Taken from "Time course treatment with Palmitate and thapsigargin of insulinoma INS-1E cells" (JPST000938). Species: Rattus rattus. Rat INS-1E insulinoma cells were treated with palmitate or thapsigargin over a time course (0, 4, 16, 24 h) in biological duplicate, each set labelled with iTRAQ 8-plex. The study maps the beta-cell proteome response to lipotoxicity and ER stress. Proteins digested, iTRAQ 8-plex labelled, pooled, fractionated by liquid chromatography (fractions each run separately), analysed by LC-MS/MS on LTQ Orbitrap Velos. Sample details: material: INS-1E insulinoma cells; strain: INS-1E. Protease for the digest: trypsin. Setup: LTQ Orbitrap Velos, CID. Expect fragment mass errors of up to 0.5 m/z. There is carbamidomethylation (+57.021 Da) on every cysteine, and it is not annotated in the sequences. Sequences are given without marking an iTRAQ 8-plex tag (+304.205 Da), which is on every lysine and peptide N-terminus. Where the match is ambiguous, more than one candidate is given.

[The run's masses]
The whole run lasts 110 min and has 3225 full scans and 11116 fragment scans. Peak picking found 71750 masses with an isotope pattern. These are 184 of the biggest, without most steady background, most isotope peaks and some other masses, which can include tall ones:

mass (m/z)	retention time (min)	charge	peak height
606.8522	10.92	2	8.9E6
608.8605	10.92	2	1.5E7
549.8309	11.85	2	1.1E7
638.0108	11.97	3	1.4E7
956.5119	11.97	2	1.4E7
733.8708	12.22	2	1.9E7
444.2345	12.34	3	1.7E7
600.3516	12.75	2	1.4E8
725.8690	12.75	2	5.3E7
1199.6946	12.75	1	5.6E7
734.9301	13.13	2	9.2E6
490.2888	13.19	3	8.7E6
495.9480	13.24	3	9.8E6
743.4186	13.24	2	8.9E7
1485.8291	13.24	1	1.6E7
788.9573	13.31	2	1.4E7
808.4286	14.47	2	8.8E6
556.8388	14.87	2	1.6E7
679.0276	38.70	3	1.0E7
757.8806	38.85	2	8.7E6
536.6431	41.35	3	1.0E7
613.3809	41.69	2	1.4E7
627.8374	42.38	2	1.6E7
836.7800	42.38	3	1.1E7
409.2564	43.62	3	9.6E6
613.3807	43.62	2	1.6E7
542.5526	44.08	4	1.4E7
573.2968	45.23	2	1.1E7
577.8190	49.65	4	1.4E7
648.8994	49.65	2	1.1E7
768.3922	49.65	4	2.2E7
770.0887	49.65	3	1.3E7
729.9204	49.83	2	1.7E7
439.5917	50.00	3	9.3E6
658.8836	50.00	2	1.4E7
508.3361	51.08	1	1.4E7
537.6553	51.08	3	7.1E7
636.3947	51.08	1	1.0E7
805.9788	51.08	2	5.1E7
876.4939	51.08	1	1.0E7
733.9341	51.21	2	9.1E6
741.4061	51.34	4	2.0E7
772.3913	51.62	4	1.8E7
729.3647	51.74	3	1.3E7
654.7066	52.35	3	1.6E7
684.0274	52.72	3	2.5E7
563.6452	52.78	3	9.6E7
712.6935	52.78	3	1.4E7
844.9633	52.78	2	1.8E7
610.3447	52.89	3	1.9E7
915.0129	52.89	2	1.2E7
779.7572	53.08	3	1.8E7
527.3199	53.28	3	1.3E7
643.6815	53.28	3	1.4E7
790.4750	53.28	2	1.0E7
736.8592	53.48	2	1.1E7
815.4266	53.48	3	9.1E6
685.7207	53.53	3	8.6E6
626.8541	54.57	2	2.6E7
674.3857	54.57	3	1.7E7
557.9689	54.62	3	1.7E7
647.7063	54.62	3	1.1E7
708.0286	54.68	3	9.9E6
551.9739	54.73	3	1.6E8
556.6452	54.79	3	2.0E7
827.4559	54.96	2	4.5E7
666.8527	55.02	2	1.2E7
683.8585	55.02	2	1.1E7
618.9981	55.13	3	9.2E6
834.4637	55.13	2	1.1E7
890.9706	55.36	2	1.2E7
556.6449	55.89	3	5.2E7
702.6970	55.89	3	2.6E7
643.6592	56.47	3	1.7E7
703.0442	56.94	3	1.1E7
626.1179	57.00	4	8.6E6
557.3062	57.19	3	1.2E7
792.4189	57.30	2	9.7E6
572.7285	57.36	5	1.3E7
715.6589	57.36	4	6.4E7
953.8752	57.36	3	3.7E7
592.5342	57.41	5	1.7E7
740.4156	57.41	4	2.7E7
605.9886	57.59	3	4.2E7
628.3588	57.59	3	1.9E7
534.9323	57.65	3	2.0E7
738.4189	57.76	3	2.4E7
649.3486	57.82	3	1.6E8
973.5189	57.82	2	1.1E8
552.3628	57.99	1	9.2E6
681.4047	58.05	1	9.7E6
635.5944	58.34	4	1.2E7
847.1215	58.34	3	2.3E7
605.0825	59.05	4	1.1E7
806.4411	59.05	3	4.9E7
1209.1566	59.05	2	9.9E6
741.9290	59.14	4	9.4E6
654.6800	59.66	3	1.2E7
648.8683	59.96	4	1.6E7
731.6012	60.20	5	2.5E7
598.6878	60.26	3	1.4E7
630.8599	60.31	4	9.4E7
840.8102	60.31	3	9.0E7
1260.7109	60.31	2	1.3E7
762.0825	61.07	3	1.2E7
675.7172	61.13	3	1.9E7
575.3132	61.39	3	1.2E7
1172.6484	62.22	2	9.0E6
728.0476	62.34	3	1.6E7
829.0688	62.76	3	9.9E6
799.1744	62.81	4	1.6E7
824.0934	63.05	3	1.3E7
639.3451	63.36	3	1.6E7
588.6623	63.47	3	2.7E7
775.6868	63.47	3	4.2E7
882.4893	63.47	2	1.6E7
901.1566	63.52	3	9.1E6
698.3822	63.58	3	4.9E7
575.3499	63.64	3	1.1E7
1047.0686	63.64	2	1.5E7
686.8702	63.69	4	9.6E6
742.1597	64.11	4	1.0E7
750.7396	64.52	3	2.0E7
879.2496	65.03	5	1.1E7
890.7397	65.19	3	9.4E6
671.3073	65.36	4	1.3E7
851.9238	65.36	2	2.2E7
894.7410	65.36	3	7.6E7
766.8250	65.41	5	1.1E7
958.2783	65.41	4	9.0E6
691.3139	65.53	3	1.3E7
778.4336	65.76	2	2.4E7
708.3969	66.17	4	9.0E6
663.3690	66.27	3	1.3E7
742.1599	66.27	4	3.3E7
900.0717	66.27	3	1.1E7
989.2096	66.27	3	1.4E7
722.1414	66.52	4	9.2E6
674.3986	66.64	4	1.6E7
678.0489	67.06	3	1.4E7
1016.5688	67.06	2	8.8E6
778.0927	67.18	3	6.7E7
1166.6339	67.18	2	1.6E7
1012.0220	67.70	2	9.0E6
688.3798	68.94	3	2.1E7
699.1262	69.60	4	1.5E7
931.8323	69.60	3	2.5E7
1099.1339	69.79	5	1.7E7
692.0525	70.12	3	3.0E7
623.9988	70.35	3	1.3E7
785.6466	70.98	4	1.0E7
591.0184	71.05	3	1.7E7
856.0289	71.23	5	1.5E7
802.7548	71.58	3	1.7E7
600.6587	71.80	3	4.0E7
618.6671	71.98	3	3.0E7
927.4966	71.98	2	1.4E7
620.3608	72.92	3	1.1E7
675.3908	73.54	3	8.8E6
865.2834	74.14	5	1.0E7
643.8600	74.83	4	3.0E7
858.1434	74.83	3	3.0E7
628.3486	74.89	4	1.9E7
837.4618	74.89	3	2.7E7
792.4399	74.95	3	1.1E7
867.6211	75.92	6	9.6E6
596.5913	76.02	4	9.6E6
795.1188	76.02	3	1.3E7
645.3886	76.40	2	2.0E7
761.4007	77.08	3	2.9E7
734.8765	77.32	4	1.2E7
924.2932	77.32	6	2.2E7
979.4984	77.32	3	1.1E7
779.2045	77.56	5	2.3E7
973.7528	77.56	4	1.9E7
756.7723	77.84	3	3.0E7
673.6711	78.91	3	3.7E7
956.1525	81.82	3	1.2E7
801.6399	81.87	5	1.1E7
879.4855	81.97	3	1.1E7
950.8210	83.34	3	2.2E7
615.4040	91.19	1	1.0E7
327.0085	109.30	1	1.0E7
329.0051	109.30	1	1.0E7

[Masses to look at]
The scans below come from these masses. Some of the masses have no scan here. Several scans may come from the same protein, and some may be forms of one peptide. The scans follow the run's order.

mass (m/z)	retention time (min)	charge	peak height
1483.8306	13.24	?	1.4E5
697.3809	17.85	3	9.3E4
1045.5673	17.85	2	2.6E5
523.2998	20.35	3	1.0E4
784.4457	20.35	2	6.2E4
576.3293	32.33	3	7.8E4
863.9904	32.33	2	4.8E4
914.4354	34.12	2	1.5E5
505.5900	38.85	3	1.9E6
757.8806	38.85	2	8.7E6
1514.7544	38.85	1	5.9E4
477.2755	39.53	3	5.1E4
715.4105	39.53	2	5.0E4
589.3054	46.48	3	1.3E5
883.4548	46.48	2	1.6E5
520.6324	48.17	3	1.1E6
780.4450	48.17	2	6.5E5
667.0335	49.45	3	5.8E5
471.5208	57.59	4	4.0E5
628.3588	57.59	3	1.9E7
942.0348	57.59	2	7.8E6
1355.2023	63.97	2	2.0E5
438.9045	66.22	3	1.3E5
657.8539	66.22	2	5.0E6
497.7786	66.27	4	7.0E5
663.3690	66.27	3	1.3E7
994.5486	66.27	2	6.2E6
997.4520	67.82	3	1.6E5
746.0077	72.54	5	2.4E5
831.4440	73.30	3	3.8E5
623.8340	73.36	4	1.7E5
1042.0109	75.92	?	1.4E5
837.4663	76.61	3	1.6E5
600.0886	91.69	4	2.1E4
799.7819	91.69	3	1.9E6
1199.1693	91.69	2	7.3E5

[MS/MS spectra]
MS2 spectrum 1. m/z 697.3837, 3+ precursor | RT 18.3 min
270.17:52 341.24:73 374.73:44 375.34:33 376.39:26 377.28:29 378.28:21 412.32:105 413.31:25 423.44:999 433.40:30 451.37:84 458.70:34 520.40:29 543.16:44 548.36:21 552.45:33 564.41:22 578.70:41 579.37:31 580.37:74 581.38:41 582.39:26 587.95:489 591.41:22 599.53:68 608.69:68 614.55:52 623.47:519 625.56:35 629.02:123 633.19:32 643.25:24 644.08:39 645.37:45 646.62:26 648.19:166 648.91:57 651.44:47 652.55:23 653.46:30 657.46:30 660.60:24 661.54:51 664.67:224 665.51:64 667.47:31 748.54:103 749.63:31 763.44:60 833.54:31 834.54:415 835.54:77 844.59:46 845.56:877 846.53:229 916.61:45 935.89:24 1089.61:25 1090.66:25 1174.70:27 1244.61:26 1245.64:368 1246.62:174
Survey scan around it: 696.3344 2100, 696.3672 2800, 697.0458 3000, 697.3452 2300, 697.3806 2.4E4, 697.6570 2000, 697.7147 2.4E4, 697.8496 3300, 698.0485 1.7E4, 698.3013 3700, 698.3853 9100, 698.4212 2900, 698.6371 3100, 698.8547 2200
Leading candidate: QSATAAPGDAAPPAEK
Est. probability: 0.99
Close rivals: none close
What each peak is:
m/z 423.44: y(5)(2+)
m/z 451.37: y(1)
m/z 520.40: b(2)
m/z 587.95: b(10)(2+)
m/z 591.41: b(3)
m/z 623.47: b(11)(2+)
m/z 629.02: y(10)(2+)
m/z 651.44: y(3)
m/z 652.55: y(3) iso1
m/z 664.67: y(11)(2+)
m/z 748.54: y(4)
m/z 749.63: y(4) iso1
m/z 763.44: b(5)
m/z 834.54: b(6)
m/z 835.54: b(6) iso1
m/z 845.56: y(5)
m/z 846.53: y(5) iso1
m/z 916.61: y(6)
m/z 1174.70: b(10)
m/z 1245.64: b(11)
m/z 1246.62: b(11) iso1

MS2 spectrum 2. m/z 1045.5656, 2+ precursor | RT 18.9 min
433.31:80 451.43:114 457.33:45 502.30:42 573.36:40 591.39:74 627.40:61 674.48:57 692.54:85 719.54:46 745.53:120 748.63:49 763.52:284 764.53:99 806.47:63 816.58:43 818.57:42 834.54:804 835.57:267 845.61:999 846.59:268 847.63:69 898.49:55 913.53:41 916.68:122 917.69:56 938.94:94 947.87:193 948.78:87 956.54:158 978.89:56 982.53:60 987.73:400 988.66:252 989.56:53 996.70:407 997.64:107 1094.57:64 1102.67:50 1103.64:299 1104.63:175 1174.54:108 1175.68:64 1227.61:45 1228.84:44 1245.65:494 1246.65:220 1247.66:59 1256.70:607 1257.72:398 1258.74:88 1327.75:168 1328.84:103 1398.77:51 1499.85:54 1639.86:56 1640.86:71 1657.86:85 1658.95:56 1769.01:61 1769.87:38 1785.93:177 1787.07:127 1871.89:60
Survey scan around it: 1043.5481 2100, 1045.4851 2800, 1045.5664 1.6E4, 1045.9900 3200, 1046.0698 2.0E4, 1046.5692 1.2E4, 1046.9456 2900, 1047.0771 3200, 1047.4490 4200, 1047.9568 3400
The same neutral mass as scan 1, at another charge. Recurring here: that scan's b(5), b(6), b(10), b(11), y(1), y(4), y(5) and y(6).
Leading candidate: QSATAAPGDAAPPAEK
Est. probability: 0.99
Close rivals: none close
What each peak is:
m/z 433.31: b(1)
m/z 451.43: y(1)
m/z 502.30: b(2)-H2O
m/z 573.36: b(3)-H2O
m/z 591.39: b(3)
m/z 674.48: b(4)-H2O
m/z 692.54: b(4)
m/z 745.53: b(5)-H2O
m/z 748.63: y(4)
m/z 763.52: b(5)
m/z 764.53: b(5) iso1
m/z 806.47: a(6)
m/z 816.58: b(6)-H2O
m/z 834.54: b(6)
m/z 835.57: b(6) iso1
m/z 845.61: y(5)
m/z 846.59: y(5) iso1
m/z 913.53: b(7)-H2O
m/z 916.68: y(6)
m/z 917.69: y(6) iso1
m/z 987.73: y(7)
m/z 988.66: b(8)
m/z 989.56: b(8) iso1
m/z 1102.67: y(8)
m/z 1103.64: b(9)
m/z 1104.63: b(9) iso1
m/z 1174.54: b(10)
m/z 1175.68: b(10) iso1
m/z 1227.61: b(11)-H2O
m/z 1245.65: b(11)
m/z 1246.65: b(11) iso1
m/z 1256.70: y(10)
m/z 1257.72: y(10) iso1
m/z 1327.75: y(11)
m/z 1328.84: y(11) iso1
m/z 1398.77: y(12)
m/z 1499.85: y(13)
m/z 1639.86: b(15)
m/z 1640.86: y(15)-NH3
m/z 1657.86: y(15)
m/z 1658.95: y(15) iso1

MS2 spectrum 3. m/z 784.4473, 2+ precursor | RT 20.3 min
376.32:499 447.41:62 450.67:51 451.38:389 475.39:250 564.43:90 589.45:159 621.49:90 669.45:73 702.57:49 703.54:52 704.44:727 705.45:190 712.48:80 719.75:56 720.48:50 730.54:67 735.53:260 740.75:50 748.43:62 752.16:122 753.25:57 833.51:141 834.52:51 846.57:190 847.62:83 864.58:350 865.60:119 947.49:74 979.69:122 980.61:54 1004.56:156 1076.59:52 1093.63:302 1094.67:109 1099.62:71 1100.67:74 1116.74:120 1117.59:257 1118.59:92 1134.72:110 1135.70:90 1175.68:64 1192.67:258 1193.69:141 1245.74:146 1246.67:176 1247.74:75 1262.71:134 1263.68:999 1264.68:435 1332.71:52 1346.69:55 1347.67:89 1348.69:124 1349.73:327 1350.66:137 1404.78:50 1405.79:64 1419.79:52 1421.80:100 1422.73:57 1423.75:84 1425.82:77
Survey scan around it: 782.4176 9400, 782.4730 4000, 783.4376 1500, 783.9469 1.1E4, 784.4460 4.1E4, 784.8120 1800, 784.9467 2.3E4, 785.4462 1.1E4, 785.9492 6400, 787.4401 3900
Leading candidate: AVNDENGLK
Est. probability: 0.99
Close rivals: none close
What each peak is:
m/z 376.32: b(1)
m/z 447.41: a(2)
m/z 451.38: y(1)
m/z 475.39: b(2)
m/z 564.43: y(2)
m/z 589.45: b(3)
m/z 621.49: y(3)
m/z 704.44: b(4)
m/z 705.45: b(4) iso1
m/z 735.53: y(4)
m/z 833.51: b(5)
m/z 834.52: b(5) iso1
m/z 846.57: y(5)-H2O
m/z 847.62: y(5)-H2O iso1
m/z 864.58: y(5)
m/z 865.60: y(5) iso1
m/z 947.49: b(6)
m/z 979.69: y(6)
m/z 980.61: y(6) iso1
m/z 1004.56: b(7)
m/z 1076.59: y(7)-NH3
m/z 1093.63: y(7)
m/z 1094.67: y(7) iso1
m/z 1099.62: b(8)-H2O
m/z 1100.67: b(8)-NH3
m/z 1117.59: b(8)
m/z 1118.59: b(8) iso1
m/z 1175.68: y(8)-NH3
m/z 1192.67: y(8)
m/z 1193.69: y(8) iso1

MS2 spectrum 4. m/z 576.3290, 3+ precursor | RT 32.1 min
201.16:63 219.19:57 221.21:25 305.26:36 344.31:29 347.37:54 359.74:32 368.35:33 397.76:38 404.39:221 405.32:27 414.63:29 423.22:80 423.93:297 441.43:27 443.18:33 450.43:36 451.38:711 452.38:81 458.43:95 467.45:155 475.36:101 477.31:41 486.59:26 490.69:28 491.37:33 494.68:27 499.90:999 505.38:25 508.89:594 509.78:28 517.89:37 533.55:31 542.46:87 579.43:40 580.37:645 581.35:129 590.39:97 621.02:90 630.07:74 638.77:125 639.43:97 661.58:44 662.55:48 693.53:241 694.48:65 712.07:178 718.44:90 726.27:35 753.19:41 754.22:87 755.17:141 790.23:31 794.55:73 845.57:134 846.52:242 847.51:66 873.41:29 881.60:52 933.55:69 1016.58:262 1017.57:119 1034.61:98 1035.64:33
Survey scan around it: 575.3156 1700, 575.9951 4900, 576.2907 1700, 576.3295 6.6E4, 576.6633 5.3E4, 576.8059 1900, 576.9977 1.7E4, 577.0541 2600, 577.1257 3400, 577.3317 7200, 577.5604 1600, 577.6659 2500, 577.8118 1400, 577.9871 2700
Leading candidate: VADQQSTLEK
Est. probability: 0.99
Close rivals: none close
What each peak is:
m/z 347.37: y(3)(2+)
m/z 397.76: y(4)(2+)
m/z 404.39: b(1)
m/z 405.32: b(1) iso1
m/z 423.93: b(5)(2+)
m/z 441.43: y(5)(2+)
m/z 451.38: y(1)
m/z 452.38: y(1) iso1
m/z 458.43: b(6)-H2O(2+)
m/z 467.45: b(6)(2+)
m/z 475.36: b(2)
m/z 505.38: y(6)(2+)
m/z 508.89: b(7)-H2O(2+)
m/z 517.89: b(7)(2+)
m/z 580.37: y(2)
m/z 581.35: y(2) iso1
m/z 590.39: b(3)
m/z 638.77: b(9)(2+)
m/z 662.55: y(9)(2+)
m/z 693.53: y(3)
m/z 694.48: y(3) iso1
m/z 718.44: b(4)
m/z 794.55: y(4)
m/z 846.52: b(5)
m/z 847.51: b(5) iso1
m/z 881.60: y(5)
m/z 933.55: b(6)
m/z 1016.58: b(7)-H2O
m/z 1017.57: b(7)-H2O iso1
m/z 1034.61: b(7)
m/z 1035.64: b(7) iso1

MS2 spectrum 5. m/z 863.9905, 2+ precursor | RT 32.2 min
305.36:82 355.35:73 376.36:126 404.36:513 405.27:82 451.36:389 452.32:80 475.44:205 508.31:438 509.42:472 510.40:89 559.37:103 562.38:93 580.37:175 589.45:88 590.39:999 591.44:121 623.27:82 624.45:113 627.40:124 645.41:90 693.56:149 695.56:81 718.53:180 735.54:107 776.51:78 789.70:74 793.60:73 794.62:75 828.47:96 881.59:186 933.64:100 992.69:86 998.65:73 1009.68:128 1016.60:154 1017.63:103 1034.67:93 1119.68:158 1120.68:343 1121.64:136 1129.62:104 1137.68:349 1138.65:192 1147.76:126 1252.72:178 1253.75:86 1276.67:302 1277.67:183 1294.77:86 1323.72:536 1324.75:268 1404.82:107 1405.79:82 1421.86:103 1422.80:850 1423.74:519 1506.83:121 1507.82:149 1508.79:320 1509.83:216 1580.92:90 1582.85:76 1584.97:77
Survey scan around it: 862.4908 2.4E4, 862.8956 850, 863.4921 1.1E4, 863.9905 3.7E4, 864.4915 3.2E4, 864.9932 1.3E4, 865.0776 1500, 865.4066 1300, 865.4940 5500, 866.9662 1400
The same neutral mass as scan 4, at another charge and at about the same time. Shared peaks include scan 4's b(4), b(6), b(7), y(1), y(2), y(3), y(4) and y(5).
Leading candidate: VADQQSTLEK
Est. probability: 0.99
Close rivals: none close
What each peak is:
m/z 376.36: a(1)
m/z 404.36: b(1)
m/z 405.27: b(1) iso1
m/z 451.36: y(1)
m/z 452.32: y(1) iso1
m/z 475.44: b(2)
m/z 562.38: a(3) or y(2)-H2O
m/z 580.37: y(2)
m/z 590.39: b(3)
m/z 591.44: b(3) iso1
m/z 693.56: y(3)
m/z 718.53: b(4)
m/z 776.51: y(4)-H2O
m/z 794.62: y(4)
m/z 828.47: b(5)-H2O
m/z 881.59: y(5)
m/z 933.64: b(6)
m/z 992.69: y(6)-NH3
m/z 1009.68: y(6)
m/z 1016.60: b(7)-H2O
m/z 1017.63: b(7)-H2O iso1
m/z 1034.67: b(7)
m/z 1119.68: y(7)-H2O or a(8)
m/z 1120.68: y(7)-NH3
m/z 1121.64: y(7)-NH3 iso1
m/z 1129.62: b(8)-H2O
m/z 1137.68: y(7)
m/z 1138.65: y(7) iso1
m/z 1147.76: b(8)
m/z 1252.72: y(8)
m/z 1253.75: y(8) iso1
m/z 1276.67: b(9)
m/z 1277.67: b(9) iso1
m/z 1323.72: y(9)
m/z 1324.75: y(9) iso1

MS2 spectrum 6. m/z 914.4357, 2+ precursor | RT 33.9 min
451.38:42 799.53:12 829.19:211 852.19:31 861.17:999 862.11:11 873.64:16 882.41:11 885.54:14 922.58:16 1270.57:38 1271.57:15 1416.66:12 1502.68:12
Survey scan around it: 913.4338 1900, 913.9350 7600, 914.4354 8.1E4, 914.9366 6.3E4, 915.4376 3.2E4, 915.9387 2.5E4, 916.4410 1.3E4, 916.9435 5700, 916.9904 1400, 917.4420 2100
Leading candidate: M(+15.99)GCCM(+15.99)NISSK
Est. probability: 0.70
Close rivals: none close
What each peak is:
m/z 451.38: y(1)
m/z 829.19: b(4)
m/z 852.19: y(5)

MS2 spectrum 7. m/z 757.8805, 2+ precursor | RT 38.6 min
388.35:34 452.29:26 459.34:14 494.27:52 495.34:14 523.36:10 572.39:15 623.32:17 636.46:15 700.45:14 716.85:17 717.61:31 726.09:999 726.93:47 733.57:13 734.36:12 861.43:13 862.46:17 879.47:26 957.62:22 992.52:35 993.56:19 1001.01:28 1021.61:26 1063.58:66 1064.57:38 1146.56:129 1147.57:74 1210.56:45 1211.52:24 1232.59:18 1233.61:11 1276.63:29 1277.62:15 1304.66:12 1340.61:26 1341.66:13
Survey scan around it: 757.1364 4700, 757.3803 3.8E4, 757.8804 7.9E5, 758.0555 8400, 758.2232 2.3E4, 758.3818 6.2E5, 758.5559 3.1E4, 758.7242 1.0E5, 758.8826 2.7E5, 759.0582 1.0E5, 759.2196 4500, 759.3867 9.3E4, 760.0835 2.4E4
Leading candidate: M(+15.99)ALQQEGFDR
Est. probability: 0.90
Close rivals: none close
What each peak is:
m/z 452.29: b(1)
m/z 494.27: y(4)
m/z 523.36: b(2)
m/z 861.43: y(7)-H2O
m/z 879.47: y(7)
m/z 992.52: y(8)
m/z 1021.61: b(6)
m/z 1063.58: y(9)
m/z 1064.57: y(9) iso1
m/z 1340.61: b(9)
m/z 1341.66: b(9) iso1

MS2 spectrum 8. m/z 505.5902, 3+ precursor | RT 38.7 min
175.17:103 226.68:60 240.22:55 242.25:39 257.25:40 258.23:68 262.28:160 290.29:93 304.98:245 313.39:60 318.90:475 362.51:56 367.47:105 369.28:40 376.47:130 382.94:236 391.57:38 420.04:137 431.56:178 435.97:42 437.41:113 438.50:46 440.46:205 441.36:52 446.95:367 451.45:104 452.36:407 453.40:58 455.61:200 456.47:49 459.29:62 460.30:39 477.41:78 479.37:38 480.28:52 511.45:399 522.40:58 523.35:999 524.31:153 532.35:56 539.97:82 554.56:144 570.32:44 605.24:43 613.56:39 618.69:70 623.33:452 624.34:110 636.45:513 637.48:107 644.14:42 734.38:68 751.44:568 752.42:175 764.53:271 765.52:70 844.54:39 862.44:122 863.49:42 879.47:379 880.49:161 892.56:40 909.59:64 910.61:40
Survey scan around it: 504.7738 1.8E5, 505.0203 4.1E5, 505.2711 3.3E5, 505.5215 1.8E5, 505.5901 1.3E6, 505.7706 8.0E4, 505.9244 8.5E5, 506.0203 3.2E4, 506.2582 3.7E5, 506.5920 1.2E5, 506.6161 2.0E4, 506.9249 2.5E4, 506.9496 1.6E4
The same neutral mass as scan 7, in a different charge state and at about the same time. Shared peaks include scan 7's b(1), b(2) and y(7).
Leading candidate: M(+15.99)ALQQEGFDR
Est. probability: 0.99
Close rivals: none close
What each peak is:
m/z 175.17: y(1)
m/z 262.28: b(2)(2+)
m/z 290.29: y(2)
m/z 318.90: b(3)(2+)
m/z 367.47: y(6)-H2O(2+)
m/z 376.47: y(6)(2+)
m/z 382.94: b(4)(2+)
m/z 437.41: y(3)
m/z 438.50: y(3) iso1
m/z 440.46: y(7)(2+)
m/z 446.95: b(5)(2+)
m/z 452.36: b(1)
m/z 453.40: b(1) iso1
m/z 511.45: b(6)(2+)
m/z 523.35: b(2)
m/z 524.31: b(2) iso1
m/z 532.35: y(9)(2+)
m/z 539.97: b(7)(2+)
m/z 613.56: b(8)(2+)
m/z 623.33: y(5)
m/z 624.34: y(5) iso1
m/z 636.45: b(3)
m/z 637.48: b(3) iso1
m/z 734.38: y(6)-NH3
m/z 751.44: y(6)
m/z 752.42: y(6) iso1
m/z 764.53: b(4)
m/z 765.52: b(4) iso1
m/z 862.44: y(7)-NH3
m/z 863.49: y(7)-NH3 iso1
m/z 879.47: y(7)
m/z 880.49: y(7) iso1
m/z 892.56: b(5)

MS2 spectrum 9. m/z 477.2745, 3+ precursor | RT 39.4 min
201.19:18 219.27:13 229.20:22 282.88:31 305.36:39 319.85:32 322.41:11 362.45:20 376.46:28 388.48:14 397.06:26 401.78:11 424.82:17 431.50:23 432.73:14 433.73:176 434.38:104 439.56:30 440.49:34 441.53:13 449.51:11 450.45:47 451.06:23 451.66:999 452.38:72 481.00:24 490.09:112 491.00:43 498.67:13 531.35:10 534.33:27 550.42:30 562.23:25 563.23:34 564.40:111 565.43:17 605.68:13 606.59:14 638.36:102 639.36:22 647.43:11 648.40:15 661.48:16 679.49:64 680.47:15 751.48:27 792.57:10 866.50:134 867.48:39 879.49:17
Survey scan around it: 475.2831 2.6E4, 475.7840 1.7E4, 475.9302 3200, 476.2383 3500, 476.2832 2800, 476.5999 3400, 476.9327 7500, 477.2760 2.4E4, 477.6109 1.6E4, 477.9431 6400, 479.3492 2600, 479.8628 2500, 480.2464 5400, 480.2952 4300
Leading candidate: EGM(+15.99)IDIK
Est. probability: 0.99
Close rivals: none close
What each peak is:
m/z 282.88: y(2)(2+)
m/z 376.46: b(4)(2+)
m/z 397.06: y(4)(2+)
m/z 433.73: b(5)(2+)
m/z 434.38: b(1) or y(1)-NH3
m/z 490.09: y(6)-H2O(2+) or b(6)(2+)
m/z 564.40: y(2)
m/z 565.43: y(2) iso1
m/z 638.36: b(3)
m/z 639.36: b(3) iso1
m/z 679.49: y(3)
m/z 680.47: y(3) iso1
m/z 751.48: b(4)
m/z 792.57: y(4)
m/z 866.50: b(5)
m/z 867.48: b(5) iso1

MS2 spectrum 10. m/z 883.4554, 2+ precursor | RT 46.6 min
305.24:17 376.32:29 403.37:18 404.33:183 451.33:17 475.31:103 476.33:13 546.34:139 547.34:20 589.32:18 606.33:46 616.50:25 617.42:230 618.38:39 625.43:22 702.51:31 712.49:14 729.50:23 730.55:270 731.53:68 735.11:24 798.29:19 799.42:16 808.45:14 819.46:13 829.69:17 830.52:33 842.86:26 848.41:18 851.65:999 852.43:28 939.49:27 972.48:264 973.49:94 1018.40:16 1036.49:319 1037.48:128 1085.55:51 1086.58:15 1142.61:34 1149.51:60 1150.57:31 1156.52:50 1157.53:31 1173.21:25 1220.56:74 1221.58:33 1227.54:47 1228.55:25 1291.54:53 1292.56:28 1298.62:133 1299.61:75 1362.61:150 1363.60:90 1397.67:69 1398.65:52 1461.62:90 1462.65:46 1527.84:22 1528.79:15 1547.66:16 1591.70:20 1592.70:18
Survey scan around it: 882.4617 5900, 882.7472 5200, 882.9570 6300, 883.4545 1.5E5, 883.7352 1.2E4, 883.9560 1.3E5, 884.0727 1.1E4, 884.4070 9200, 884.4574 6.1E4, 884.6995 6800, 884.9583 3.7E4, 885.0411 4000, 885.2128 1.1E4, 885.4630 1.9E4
Leading candidate: VAAALPGM(+15.99)ESTQDR
Est. probability: 0.99
Close rivals: none close
What each peak is:
m/z 376.32: a(1)
m/z 404.33: b(1)
m/z 475.31: b(2)
m/z 476.33: b(2) iso1
m/z 546.34: b(3)
m/z 547.34: b(3) iso1
m/z 606.33: y(5)
m/z 617.42: b(4)
m/z 618.38: b(4) iso1
m/z 702.51: a(5)
m/z 712.49: b(5)-H2O
m/z 730.55: b(5)
m/z 731.53: b(5) iso1
m/z 939.49: y(8)
m/z 1018.40: y(9)-H2O
m/z 1036.49: y(9)
m/z 1037.48: y(9) iso1
m/z 1142.61: b(9)-H2O
m/z 1149.51: y(10)
m/z 1150.57: y(10) iso1
m/z 1220.56: y(11)
m/z 1221.58: y(11) iso1
m/z 1291.54: y(12)
m/z 1292.56: y(12) iso1
m/z 1362.61: y(13)
m/z 1363.60: y(13) iso1
m/z 1591.70: b(13)
m/z 1592.70: b(13) iso1

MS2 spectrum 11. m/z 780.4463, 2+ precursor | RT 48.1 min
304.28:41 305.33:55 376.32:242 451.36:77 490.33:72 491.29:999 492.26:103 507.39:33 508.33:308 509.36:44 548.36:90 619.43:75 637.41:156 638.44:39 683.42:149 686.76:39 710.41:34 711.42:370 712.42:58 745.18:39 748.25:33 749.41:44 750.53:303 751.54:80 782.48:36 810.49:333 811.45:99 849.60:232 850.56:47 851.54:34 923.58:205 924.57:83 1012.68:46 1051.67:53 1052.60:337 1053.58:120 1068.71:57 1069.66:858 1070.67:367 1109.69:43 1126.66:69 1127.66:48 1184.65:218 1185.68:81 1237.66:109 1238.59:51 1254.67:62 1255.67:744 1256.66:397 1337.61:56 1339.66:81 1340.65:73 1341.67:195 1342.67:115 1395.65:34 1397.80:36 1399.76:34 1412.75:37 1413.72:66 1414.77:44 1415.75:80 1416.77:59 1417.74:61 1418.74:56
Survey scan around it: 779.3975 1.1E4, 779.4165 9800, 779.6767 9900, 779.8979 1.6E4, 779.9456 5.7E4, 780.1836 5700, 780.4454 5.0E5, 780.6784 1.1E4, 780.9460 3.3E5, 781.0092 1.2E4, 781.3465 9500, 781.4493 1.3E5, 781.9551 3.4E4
Leading candidate: ADGYVLEGK
Est. probability: 0.99
Close rivals: none close
What each peak is:
m/z 376.32: b(1)
m/z 451.36: y(1)
m/z 490.33: y(2)-H2O
m/z 491.29: b(2)
m/z 492.26: b(2) iso1
m/z 508.33: y(2)
m/z 509.36: y(2) iso1
m/z 548.36: b(3)
m/z 619.43: y(3)-H2O
m/z 637.41: y(3)
m/z 638.44: y(3) iso1
m/z 683.42: a(4)
m/z 711.42: b(4)
m/z 712.42: b(4) iso1
m/z 750.53: y(4)
m/z 751.54: y(4) iso1
m/z 782.48: a(5)
m/z 810.49: b(5)
m/z 811.45: b(5) iso1
m/z 849.60: y(5)
m/z 850.56: y(5) iso1
m/z 923.58: b(6)
m/z 924.57: b(6) iso1
m/z 1012.68: y(6)
m/z 1051.67: y(7)-H2O
m/z 1052.60: b(7)
m/z 1053.58: b(7) iso1
m/z 1069.66: y(7)
m/z 1070.67: y(7) iso1
m/z 1109.69: b(8)
m/z 1184.65: y(8)
m/z 1185.68: y(8) iso1

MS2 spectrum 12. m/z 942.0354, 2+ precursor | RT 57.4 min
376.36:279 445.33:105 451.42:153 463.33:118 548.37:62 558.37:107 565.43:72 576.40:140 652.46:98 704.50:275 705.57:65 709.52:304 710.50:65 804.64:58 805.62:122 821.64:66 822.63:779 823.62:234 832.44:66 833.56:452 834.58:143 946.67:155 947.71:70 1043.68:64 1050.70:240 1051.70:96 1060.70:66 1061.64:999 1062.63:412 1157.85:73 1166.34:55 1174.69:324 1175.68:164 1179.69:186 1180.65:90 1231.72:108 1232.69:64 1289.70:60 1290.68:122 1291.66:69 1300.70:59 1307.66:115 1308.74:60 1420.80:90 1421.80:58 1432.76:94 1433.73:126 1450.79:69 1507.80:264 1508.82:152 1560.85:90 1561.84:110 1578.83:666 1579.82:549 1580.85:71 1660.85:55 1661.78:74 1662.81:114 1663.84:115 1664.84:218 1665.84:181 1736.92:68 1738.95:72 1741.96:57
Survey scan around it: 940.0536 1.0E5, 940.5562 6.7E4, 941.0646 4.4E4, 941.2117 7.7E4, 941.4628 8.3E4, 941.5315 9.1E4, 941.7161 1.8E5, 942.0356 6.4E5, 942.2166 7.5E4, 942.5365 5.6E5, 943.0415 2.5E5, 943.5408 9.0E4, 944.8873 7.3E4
Leading candidate: ASLQELDLGSNK
Est. probability: 0.99
Close rivals: none close
What each peak is:
m/z 376.36: b(1)
m/z 445.33: b(2)-H2O
m/z 451.42: y(1)
m/z 463.33: b(2)
m/z 558.37: b(3)-H2O
m/z 565.43: y(2)
m/z 576.40: b(3)
m/z 652.46: y(3)
m/z 704.50: b(4)
m/z 705.57: b(4) iso1
m/z 709.52: y(4)
m/z 710.50: y(4) iso1
m/z 804.64: y(5)-H2O
m/z 805.62: a(5) or y(5)-NH3
m/z 822.63: y(5)
m/z 823.62: y(5) iso1
m/z 833.56: b(5)
m/z 834.58: b(5) iso1
m/z 946.67: b(6)
m/z 947.71: b(6) iso1
m/z 1043.68: b(7)-H2O
m/z 1050.70: y(7)
m/z 1051.70: y(7) iso1
m/z 1061.64: b(7)
m/z 1062.63: b(7) iso1
m/z 1157.85: b(8)-NH3
m/z 1174.69: b(8)
m/z 1175.68: b(8) iso1
m/z 1179.69: y(8)
m/z 1180.65: y(8) iso1
m/z 1231.72: b(9)
m/z 1232.69: b(9) iso1
m/z 1289.70: y(9)-H2O
m/z 1300.70: b(10)-H2O
m/z 1307.66: y(9)
m/z 1308.74: y(9) iso1
m/z 1420.80: y(10)
m/z 1421.80: y(10) iso1
m/z 1432.76: b(11)
m/z 1507.80: y(11)
m/z 1508.82: y(11) iso1

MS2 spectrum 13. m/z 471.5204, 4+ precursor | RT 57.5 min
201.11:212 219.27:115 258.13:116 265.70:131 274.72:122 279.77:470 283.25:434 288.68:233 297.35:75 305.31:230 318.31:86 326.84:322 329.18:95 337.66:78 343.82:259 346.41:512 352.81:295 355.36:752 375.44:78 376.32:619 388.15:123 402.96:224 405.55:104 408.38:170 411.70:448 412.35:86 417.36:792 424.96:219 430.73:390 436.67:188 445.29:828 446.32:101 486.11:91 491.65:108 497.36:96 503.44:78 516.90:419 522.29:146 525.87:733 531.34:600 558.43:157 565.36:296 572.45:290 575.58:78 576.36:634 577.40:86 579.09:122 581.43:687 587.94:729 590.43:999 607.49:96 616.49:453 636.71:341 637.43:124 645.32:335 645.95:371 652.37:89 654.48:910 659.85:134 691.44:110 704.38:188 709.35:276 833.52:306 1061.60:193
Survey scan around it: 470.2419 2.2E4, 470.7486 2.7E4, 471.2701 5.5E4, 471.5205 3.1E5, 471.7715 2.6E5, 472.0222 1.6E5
The same neutral mass as scan 12, at another charge and at about the same time. Recurring here: that scan's b(1), b(3), b(4), b(5), b(7), y(2), y(3) and y(4).
Leading candidate: ASLQELDLGSNK
Est. probability: 0.99
Close rivals: none close
What each peak is:
m/z 283.25: y(2)(2+)
m/z 326.84: y(3)(2+)
m/z 355.36: y(4)(2+)
m/z 376.32: b(1)
m/z 445.29: b(2)-H2O
m/z 446.32: b(2)-H2O iso1
m/z 522.29: b(7)-H2O(2+)
m/z 525.87: y(7)(2+)
m/z 531.34: b(7)(2+)
m/z 558.43: b(3)-H2O
m/z 565.36: y(2)
m/z 576.36: b(3)
m/z 577.40: b(3) iso1
m/z 579.09: b(8)-H2O(2+)
m/z 587.94: b(8)(2+)
m/z 590.43: y(8)(2+)
m/z 607.49: b(9)-H2O(2+)
m/z 616.49: b(9)(2+)
m/z 652.37: y(3)
m/z 654.48: y(9)(2+)
m/z 659.85: b(10)(2+)
m/z 691.44: y(4)-H2O
m/z 704.38: b(4)
m/z 709.35: y(4)
m/z 833.52: b(5)
m/z 1061.60: b(7)

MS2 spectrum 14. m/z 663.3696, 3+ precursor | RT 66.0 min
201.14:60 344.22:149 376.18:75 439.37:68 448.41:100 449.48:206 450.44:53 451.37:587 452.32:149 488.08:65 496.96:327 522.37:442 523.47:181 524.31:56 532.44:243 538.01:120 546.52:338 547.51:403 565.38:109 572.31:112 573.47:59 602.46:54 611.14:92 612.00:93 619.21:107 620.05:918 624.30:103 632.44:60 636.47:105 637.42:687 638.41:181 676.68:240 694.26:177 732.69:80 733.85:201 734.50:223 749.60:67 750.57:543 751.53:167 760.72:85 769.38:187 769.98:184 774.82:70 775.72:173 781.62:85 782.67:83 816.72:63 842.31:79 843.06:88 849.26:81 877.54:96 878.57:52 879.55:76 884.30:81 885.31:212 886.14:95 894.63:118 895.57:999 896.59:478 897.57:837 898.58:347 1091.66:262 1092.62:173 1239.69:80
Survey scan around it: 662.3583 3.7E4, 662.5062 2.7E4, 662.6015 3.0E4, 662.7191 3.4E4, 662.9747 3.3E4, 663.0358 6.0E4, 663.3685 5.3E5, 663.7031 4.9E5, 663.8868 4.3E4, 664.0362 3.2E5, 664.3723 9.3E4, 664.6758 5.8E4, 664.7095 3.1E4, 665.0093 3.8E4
Leading candidate: FLESNPVM(+15.99)IDAK
Est. probability: 0.99
Close rivals: none close
What each peak is:
m/z 448.41: b(5)(2+)
m/z 449.48: y(5)(2+)
m/z 451.37: y(1)
m/z 496.96: b(6)(2+)
m/z 522.37: y(2)
m/z 523.47: y(2) iso1
m/z 546.52: b(7)(2+)
m/z 547.51: y(7)(2+)
m/z 565.38: b(2)
m/z 620.05: b(8)(2+)
m/z 637.42: y(3)
m/z 638.41: y(3) iso1
m/z 676.68: b(9)(2+)
m/z 733.85: b(10)(2+)
m/z 750.57: y(4)
m/z 751.53: y(4) iso1
m/z 769.38: b(11)(2+) or y(11)(2+)
m/z 781.62: b(4)
m/z 877.54: b(5)-H2O
m/z 879.55: y(5)-H2O
m/z 895.57: b(5)
m/z 896.59: b(5) iso1
m/z 897.57: y(5)
m/z 898.58: y(5) iso1
m/z 1091.66: b(7)
m/z 1092.62: b(7) iso1

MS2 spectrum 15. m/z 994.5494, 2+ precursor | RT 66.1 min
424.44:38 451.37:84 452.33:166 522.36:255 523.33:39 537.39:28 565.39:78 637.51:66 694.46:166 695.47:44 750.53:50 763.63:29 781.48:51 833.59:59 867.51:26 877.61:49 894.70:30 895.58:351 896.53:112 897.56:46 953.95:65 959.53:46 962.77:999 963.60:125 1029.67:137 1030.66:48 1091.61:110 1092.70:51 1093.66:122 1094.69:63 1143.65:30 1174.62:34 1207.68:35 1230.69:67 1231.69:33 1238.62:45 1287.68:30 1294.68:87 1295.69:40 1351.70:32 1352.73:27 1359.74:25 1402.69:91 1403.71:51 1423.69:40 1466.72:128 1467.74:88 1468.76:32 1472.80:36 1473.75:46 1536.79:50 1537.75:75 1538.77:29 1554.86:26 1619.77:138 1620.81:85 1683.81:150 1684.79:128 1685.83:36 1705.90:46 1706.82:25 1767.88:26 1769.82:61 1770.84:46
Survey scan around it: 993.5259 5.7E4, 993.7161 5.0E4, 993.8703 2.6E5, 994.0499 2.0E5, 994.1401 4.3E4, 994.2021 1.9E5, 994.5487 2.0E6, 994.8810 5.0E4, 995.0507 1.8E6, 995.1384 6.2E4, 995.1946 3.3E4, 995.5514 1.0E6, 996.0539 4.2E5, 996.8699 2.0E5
Same neutral mass as scan 14, in a different charge state and at about the same time. Shared peaks include scan 14's b(4), b(5), b(7), y(1), y(2), y(3), y(4) and y(5).
Leading candidate: FLESNPVM(+15.99)IDAK
Est. probability: 0.99
Close rivals: none close
What each peak is:
m/z 424.44: a(1)
m/z 451.37: y(1)
m/z 452.33: b(1)
m/z 522.36: y(2)
m/z 523.33: y(2) iso1
m/z 537.39: a(2)
m/z 565.39: b(2)
m/z 637.51: y(3)
m/z 694.46: b(3)
m/z 695.47: b(3) iso1
m/z 750.53: y(4)
m/z 781.48: b(4)
m/z 867.51: a(5)
m/z 877.61: b(5)-H2O
m/z 895.58: b(5)
m/z 896.53: b(5) iso1
m/z 897.56: y(5)
m/z 1091.61: b(7)
m/z 1092.70: b(7) iso1
m/z 1093.66: y(7)
m/z 1094.69: y(7) iso1
m/z 1207.68: y(8)
m/z 1238.62: b(8)
m/z 1294.68: y(9)
m/z 1295.69: y(9) iso1
m/z 1351.70: b(9)
m/z 1352.73: b(9) iso1
m/z 1423.69: y(10)
m/z 1466.72: b(10)
m/z 1467.74: b(10) iso1
m/z 1536.79: y(11)
m/z 1537.75: b(11)
m/z 1538.77: b(11) iso1

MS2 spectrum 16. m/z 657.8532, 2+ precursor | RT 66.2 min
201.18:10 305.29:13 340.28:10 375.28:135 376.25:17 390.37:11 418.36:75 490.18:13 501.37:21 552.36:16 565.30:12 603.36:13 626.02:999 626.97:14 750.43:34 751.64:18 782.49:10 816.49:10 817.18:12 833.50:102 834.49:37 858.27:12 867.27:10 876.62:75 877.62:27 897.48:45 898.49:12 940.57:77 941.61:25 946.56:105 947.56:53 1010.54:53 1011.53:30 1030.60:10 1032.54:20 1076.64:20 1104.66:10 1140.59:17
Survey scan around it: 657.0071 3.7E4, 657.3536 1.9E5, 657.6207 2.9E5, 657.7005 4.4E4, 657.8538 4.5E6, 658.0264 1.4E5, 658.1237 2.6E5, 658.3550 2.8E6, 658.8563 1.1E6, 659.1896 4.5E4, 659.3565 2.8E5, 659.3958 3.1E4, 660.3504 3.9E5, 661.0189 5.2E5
Leading candidate: LM(+15.99)FLDAER
Est. probability: 0.99
Close rivals: none close
What each peak is:
m/z 375.28: y(3)
m/z 376.25: y(3) iso1
m/z 390.37: a(1)
m/z 418.36: b(1)
m/z 750.43: y(6)
m/z 897.48: y(7)
m/z 898.49: y(7) iso1
m/z 940.57: b(5)
m/z 941.61: b(5) iso1
m/z 1140.59: b(7)

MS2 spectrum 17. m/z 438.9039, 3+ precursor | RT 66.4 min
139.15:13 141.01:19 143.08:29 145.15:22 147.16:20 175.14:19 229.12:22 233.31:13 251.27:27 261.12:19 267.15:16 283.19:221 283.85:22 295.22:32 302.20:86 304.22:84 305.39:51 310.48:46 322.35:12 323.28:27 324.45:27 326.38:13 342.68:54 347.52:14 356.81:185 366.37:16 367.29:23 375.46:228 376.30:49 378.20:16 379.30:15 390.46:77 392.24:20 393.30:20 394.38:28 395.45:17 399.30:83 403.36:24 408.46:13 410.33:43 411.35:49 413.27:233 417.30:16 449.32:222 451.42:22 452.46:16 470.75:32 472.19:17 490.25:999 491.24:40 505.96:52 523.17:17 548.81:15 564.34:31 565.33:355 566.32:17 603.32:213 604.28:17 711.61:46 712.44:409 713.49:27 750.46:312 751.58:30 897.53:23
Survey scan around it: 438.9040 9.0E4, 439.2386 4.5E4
Leading candidate: LM(+15.99)FLDAER
Est. probability: 0.99
Close rivals: none close
What each peak is:
m/z 283.19: b(2)(2+)
m/z 302.20: y(5)(2+)
m/z 304.22: y(2)
m/z 356.81: b(3)(2+)
m/z 375.46: y(6)(2+) or y(3)
m/z 413.27: b(4)(2+)
m/z 449.32: y(7)(2+)
m/z 470.75: b(5)(2+)
m/z 490.25: y(4)
m/z 491.24: y(4) iso1
m/z 565.33: b(2)
m/z 566.32: b(2) iso1
m/z 603.32: y(5)
m/z 604.28: y(5) iso1
m/z 712.44: b(3)
m/z 713.49: b(3) iso1
m/z 750.46: y(6)
m/z 751.58: y(6) iso1
m/z 897.53: y(7)

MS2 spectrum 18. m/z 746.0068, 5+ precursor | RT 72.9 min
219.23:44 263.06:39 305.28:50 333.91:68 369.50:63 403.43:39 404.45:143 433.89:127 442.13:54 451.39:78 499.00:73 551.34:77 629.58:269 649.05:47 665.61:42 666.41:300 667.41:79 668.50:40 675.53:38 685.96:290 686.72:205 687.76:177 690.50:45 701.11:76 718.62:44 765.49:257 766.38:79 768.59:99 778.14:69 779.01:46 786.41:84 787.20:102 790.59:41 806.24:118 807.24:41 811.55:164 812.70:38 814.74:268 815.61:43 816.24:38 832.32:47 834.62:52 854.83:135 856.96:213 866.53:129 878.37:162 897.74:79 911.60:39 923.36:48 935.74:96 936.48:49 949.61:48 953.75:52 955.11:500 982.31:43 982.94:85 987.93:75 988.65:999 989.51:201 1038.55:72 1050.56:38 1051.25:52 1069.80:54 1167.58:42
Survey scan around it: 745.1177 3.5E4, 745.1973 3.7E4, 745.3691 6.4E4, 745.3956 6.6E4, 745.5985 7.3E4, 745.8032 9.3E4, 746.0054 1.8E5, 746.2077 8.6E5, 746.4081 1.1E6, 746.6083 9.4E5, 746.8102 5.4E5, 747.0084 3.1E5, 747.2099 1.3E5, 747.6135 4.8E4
Leading candidate: no reliable match

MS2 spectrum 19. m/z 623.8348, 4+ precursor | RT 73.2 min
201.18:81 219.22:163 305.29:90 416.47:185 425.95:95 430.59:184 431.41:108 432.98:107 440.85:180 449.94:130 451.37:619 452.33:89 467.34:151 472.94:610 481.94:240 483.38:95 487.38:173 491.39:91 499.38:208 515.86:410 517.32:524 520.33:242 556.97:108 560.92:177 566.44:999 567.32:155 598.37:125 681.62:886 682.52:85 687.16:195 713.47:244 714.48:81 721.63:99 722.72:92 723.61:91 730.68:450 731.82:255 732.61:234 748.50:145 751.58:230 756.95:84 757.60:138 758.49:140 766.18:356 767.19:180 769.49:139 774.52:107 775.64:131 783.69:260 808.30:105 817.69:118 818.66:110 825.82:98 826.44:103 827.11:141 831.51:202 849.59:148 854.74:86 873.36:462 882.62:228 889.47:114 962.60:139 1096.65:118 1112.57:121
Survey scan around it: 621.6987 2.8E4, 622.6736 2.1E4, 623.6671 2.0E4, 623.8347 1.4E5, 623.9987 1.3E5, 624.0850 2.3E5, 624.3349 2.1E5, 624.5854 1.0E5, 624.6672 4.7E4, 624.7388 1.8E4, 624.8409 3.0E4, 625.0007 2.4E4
Leading candidate: SQVETLASQLTGLM(+15.99)DM(+15.99)K
Est. probability: 0.99
Close rivals: none close
What each peak is:
m/z 451.37: y(1)
m/z 452.33: y(1) iso1
m/z 515.86: y(6)(2+)
m/z 517.32: b(7)(2+)
m/z 520.33: b(2)
m/z 560.92: b(8)(2+)
m/z 566.44: y(7)(2+)
m/z 598.37: y(2)
m/z 681.62: b(10)(2+)
m/z 687.16: y(9)(2+)
m/z 713.47: y(3)
m/z 714.48: y(3) iso1
m/z 730.68: y(10)(2+)
m/z 748.50: b(4)
m/z 751.58: b(12)-H2O(2+)
m/z 766.18: y(11)(2+)
m/z 831.51: b(5)-H2O
m/z 849.59: b(5)
m/z 873.36: y(13)(2+)
m/z 962.60: b(6)

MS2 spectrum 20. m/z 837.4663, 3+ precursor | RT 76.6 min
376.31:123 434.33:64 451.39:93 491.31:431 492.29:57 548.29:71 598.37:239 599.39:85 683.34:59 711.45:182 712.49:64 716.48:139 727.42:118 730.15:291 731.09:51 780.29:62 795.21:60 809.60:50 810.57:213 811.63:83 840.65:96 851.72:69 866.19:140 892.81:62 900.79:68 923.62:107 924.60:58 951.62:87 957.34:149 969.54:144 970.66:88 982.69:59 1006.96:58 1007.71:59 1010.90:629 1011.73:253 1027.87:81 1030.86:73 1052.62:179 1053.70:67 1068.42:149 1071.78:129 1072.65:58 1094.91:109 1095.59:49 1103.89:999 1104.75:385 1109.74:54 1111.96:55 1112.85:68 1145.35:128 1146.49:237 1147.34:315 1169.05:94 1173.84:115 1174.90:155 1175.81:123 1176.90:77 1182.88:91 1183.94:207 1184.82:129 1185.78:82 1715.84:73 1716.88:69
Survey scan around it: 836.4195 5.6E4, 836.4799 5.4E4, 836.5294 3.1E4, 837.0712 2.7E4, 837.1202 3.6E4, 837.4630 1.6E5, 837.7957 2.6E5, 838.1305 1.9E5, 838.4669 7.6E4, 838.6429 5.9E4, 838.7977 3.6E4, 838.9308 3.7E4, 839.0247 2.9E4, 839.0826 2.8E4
Relative to scan 11, this peptide measures about 950.50 Da heavier. Shared peaks include scan 11's b(1), b(2), b(3), b(4), b(5), b(6), b(7) and b(8).
Leading candidate: ADGYVLEGKELEFYLR
Est. probability: 0.90
Close rivals: none close
What each peak is:
m/z 376.31: b(1)
m/z 434.33: y(3)-NH3
m/z 451.39: y(3)
m/z 491.31: b(2)
m/z 492.29: b(2) iso1
m/z 548.29: b(3)
m/z 598.37: y(4)
m/z 599.39: y(4) iso1
m/z 683.34: a(4)
m/z 711.45: b(4)
m/z 712.49: b(4) iso1
m/z 727.42: y(5)
m/z 730.15: y(9)(2+)
m/z 810.57: b(5)
m/z 811.63: b(5) iso1
m/z 840.65: y(6)
m/z 892.81: b(11)(2+)
m/z 900.79: y(12)(2+)
m/z 923.62: b(6)
m/z 924.60: b(6) iso1
m/z 951.62: y(7)-H2O
m/z 957.34: b(12)(2+)
m/z 969.54: y(7)
m/z 970.66: y(7) iso1
m/z 1010.90: y(14)(2+)
m/z 1030.86: b(13)(2+)
m/z 1052.62: b(7)
m/z 1053.70: b(7) iso1
m/z 1068.42: y(15)(2+)
m/z 1109.74: b(8)
m/z 1169.05: b(15)(2+)

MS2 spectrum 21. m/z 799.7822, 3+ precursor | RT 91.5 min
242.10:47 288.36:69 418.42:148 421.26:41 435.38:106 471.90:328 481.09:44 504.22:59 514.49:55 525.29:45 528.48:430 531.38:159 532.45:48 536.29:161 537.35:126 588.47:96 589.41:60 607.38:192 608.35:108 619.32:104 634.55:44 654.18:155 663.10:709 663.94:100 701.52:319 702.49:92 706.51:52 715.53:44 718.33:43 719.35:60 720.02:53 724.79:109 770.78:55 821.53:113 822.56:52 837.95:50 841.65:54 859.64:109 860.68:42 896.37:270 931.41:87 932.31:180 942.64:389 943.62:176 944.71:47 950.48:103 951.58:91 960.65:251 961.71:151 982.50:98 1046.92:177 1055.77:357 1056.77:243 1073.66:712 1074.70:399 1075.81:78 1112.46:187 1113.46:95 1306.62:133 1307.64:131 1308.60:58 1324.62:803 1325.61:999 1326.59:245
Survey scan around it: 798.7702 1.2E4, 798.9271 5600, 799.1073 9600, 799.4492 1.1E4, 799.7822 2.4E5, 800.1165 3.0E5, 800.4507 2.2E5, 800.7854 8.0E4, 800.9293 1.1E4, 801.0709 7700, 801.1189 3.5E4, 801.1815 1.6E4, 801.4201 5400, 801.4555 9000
Leading candidate: LIGLSATLPNYEDVATFLR
Est. probability: 0.99
Close rivals: none close
What each peak is:
m/z 288.36: y(2)
m/z 418.42: b(1)
m/z 435.38: y(3)
m/z 531.38: b(2)
m/z 532.45: b(2) iso1
m/z 536.29: y(4)
m/z 588.47: b(3)
m/z 607.38: y(5)
m/z 663.10: y(11)(2+)
m/z 701.52: b(4)
m/z 702.49: b(4) iso1
m/z 706.51: y(6)
m/z 715.53: b(11)-H2O(2+)
m/z 719.35: y(12)(2+)
m/z 724.79: b(11)(2+)
m/z 821.53: y(7)
m/z 822.56: y(7) iso1
m/z 841.65: b(6)-H2O
m/z 859.64: b(6)
m/z 860.68: b(6) iso1
m/z 896.37: b(14)(2+) or y(16)-H2O(2+)
m/z 931.41: b(15)(2+)
m/z 942.64: b(7)-H2O
m/z 943.62: b(7)-H2O iso1
m/z 950.48: y(8)
m/z 960.65: b(7)
m/z 961.71: b(7) iso1
m/z 1055.77: b(17)(2+)
m/z 1073.66: b(8)
m/z 1074.70: b(8) iso1
m/z 1112.46: b(18)(2+)
m/z 1306.62: y(11)-H2O
m/z 1307.64: y(11)-H2O iso1
m/z 1324.62: y(11)

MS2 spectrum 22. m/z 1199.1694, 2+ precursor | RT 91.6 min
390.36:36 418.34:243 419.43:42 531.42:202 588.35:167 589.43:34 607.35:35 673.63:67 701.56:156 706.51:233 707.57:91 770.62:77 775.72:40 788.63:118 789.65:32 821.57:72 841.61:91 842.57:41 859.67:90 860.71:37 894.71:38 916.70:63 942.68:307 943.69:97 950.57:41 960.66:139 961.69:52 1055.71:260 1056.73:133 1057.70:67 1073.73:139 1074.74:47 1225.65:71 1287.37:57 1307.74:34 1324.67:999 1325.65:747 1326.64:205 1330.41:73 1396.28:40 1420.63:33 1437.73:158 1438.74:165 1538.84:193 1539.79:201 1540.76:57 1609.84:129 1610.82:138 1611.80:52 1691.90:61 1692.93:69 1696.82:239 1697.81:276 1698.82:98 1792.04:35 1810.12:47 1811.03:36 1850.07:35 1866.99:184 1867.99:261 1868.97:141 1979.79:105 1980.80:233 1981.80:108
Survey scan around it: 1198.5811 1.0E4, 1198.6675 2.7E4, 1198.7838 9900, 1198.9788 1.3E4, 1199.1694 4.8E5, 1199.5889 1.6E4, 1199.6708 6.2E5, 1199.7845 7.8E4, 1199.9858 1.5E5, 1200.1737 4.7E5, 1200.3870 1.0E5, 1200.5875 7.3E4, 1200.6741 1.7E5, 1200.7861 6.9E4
The same neutral mass as scan 21, in a different charge state and at about the same time. The peaks in common include scan 21's b(6), b(7), b(8), y(5), y(6), y(7), y(8) and y(11).
Leading candidate: LIGLSATLPNYEDVATFLR
Est. probability: 0.99
Close rivals: none close
What each peak is:
m/z 390.36: a(1)
m/z 418.34: b(1)
m/z 419.43: b(1) iso1
m/z 531.42: b(2)
m/z 588.35: b(3)
m/z 607.35: y(5)
m/z 673.63: a(4)
m/z 701.56: b(4)
m/z 706.51: y(6)
m/z 707.57: y(6) iso1
m/z 770.62: b(5)-H2O
m/z 788.63: b(5)
m/z 789.65: b(5) iso1
m/z 821.57: y(7)
m/z 841.61: b(6)-H2O
m/z 859.67: b(6)
m/z 860.71: b(6) iso1
m/z 942.68: b(7)-H2O
m/z 943.69: b(7)-H2O iso1
m/z 950.57: y(8)
m/z 960.66: b(7)
m/z 961.69: b(7) iso1
m/z 1055.71: b(8)-H2O
m/z 1056.73: b(8)-H2O iso1
m/z 1073.73: b(8)
m/z 1074.74: b(8) iso1
m/z 1307.74: y(11)-NH3
m/z 1324.67: y(11)
m/z 1325.65: y(11) iso1
m/z 1437.73: y(12)
m/z 1438.74: y(12) iso1
m/z 1538.84: y(13)
m/z 1539.79: y(13) iso1
m/z 1609.84: y(14)
m/z 1610.82: y(14) iso1
m/z 1691.90: b(13)
m/z 1692.93: b(13) iso1
m/z 1696.82: y(15)
m/z 1697.81: y(15) iso1
m/z 1792.04: y(16)-H2O
m/z 1810.12: y(16)
m/z 1811.03: y(16) iso1
m/z 1850.07: y(17)-NH3
m/z 1866.99: y(17)
m/z 1867.99: y(17) iso1

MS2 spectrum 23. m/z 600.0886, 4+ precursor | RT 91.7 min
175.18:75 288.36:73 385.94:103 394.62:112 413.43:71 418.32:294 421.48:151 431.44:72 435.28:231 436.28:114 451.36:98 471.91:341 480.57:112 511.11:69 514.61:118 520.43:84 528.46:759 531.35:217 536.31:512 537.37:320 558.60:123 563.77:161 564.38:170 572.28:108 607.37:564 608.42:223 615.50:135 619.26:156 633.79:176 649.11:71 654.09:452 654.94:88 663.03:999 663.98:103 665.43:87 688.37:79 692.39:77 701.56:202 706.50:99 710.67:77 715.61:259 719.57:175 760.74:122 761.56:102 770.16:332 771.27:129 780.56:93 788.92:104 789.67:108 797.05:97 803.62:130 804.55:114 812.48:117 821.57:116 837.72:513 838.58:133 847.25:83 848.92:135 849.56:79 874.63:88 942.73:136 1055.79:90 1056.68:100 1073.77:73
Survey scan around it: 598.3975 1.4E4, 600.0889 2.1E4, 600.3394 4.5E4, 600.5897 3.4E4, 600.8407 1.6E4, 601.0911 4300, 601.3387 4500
Same neutral mass as scan 21, in a different charge state and at about the same time. The peaks in common include that scan's y(2), y(3), y(4), y(5), y(6), y(7), y(11)(2+) and y(12)(2+).
Leading candidate: LIGLSATLPNYEDVATFLR
Est. probability: 0.99
Close rivals: none close
What each peak is:
m/z 175.18: y(1)
m/z 288.36: y(2)
m/z 418.32: b(1)
m/z 435.28: y(3)
m/z 531.35: b(2)
m/z 536.31: y(4)
m/z 607.37: y(5)
m/z 608.42: y(5) iso1
m/z 663.03: y(11)(2+)
m/z 688.37: y(6)-H2O
m/z 701.56: b(4)
m/z 706.50: y(6)
m/z 715.61: b(11)-H2O(2+)
m/z 719.57: y(12)(2+)
m/z 770.16: y(13)(2+)
m/z 788.92: b(12)(2+)
m/z 821.57: y(7)
m/z 837.72: b(13)-H2O(2+)
m/z 848.92: y(15)(2+)
m/z 1055.79: b(17)(2+)
m/z 1073.77: b(8)

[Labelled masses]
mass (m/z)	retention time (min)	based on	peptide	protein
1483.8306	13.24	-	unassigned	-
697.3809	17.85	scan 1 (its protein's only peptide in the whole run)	QSATAAPGDAAPPAEK	Ppp1r10 (rests on one peptide)
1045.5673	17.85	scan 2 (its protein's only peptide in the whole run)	QSATAAPGDAAPPAEK	Ppp1r10 (rests on one peptide)
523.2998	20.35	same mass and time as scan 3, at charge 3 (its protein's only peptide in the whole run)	AVNDENGLK	Ebna1bp2 (rests on one peptide)
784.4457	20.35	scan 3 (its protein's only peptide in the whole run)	AVNDENGLK	Ebna1bp2 (rests on one peptide)
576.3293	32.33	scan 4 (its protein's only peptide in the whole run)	VADQQSTLEK	Dgcr6 (rests on one peptide)
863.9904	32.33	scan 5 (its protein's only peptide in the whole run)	VADQQSTLEK	Dgcr6 (rests on one peptide)
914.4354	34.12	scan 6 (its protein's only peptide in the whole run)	M(+15.99)GCCM(+15.99)NISSK (uncertain)	RCG21485 (A6J0V2), if the peptide is right (rests on one peptide)
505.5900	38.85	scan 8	M(+15.99)ALQQEGFDR	Pcsk2
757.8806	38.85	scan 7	M(+15.99)ALQQEGFDR	Pcsk2
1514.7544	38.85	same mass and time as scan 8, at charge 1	M(+15.99)ALQQEGFDR	Pcsk2
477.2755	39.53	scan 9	EGM(+15.99)IDIK	a variant or close relative of Rab6a
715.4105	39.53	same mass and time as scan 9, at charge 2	EGM(+15.99)IDIK	a variant or close relative of Rab6a
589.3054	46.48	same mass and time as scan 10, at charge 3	VAAALPGM(+15.99)ESTQDR	Rab6a
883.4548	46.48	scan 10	VAAALPGM(+15.99)ESTQDR	Rab6a
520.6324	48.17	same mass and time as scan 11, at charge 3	ADGYVLEGK	Rps8
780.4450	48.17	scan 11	ADGYVLEGK	Rps8
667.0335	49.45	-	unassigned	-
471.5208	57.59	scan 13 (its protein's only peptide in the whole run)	ASLQELDLGSNK	Rnh1 (rests on one peptide)
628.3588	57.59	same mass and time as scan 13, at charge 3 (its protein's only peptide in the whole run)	ASLQELDLGSNK	Rnh1 (rests on one peptide)
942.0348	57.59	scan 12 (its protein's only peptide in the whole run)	ASLQELDLGSNK	Rnh1 (rests on one peptide)
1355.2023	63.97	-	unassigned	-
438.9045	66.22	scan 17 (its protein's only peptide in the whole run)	LM(+15.99)FLDAER	Tmem63b (rests on one peptide)
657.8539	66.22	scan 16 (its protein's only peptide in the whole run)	LM(+15.99)FLDAER	Tmem63b (rests on one peptide)
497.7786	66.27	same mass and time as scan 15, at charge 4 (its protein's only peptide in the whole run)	FLESNPVM(+15.99)IDAK	Dnmt3a (rests on one peptide)
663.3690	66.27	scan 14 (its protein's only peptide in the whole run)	FLESNPVM(+15.99)IDAK	Dnmt3a (rests on one peptide)
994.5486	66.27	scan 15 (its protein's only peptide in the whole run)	FLESNPVM(+15.99)IDAK	Dnmt3a (rests on one peptide)
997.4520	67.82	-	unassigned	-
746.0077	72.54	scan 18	unassigned	-
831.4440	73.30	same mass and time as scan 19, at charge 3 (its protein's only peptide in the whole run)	SQVETLASQLTGLM(+15.99)DM(+15.99)K	Sorl1 (rests on one peptide)
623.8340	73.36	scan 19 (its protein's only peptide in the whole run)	SQVETLASQLTGLM(+15.99)DM(+15.99)K	Sorl1 (rests on one peptide)
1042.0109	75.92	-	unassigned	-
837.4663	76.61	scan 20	ADGYVLEGKELEFYLR	Rps8
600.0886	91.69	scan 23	LIGLSATLPNYEDVATFLR	Snrnp200
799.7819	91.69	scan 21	LIGLSATLPNYEDVATFLR	Snrnp200
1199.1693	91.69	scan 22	LIGLSATLPNYEDVATFLR	Snrnp200

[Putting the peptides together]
- Scans 9 and 10: 2 peptides of Ras-related protein Rab-6A (Rab6a, Q9WVB1, Rattus norvegicus) or of its close relatives.
- Scans 11 and 20: 2 peptides of Small ribosomal subunit protein eS8 (Rps8, P62243, Rattus norvegicus). These scans cover residues 185-200 of its 208 residues.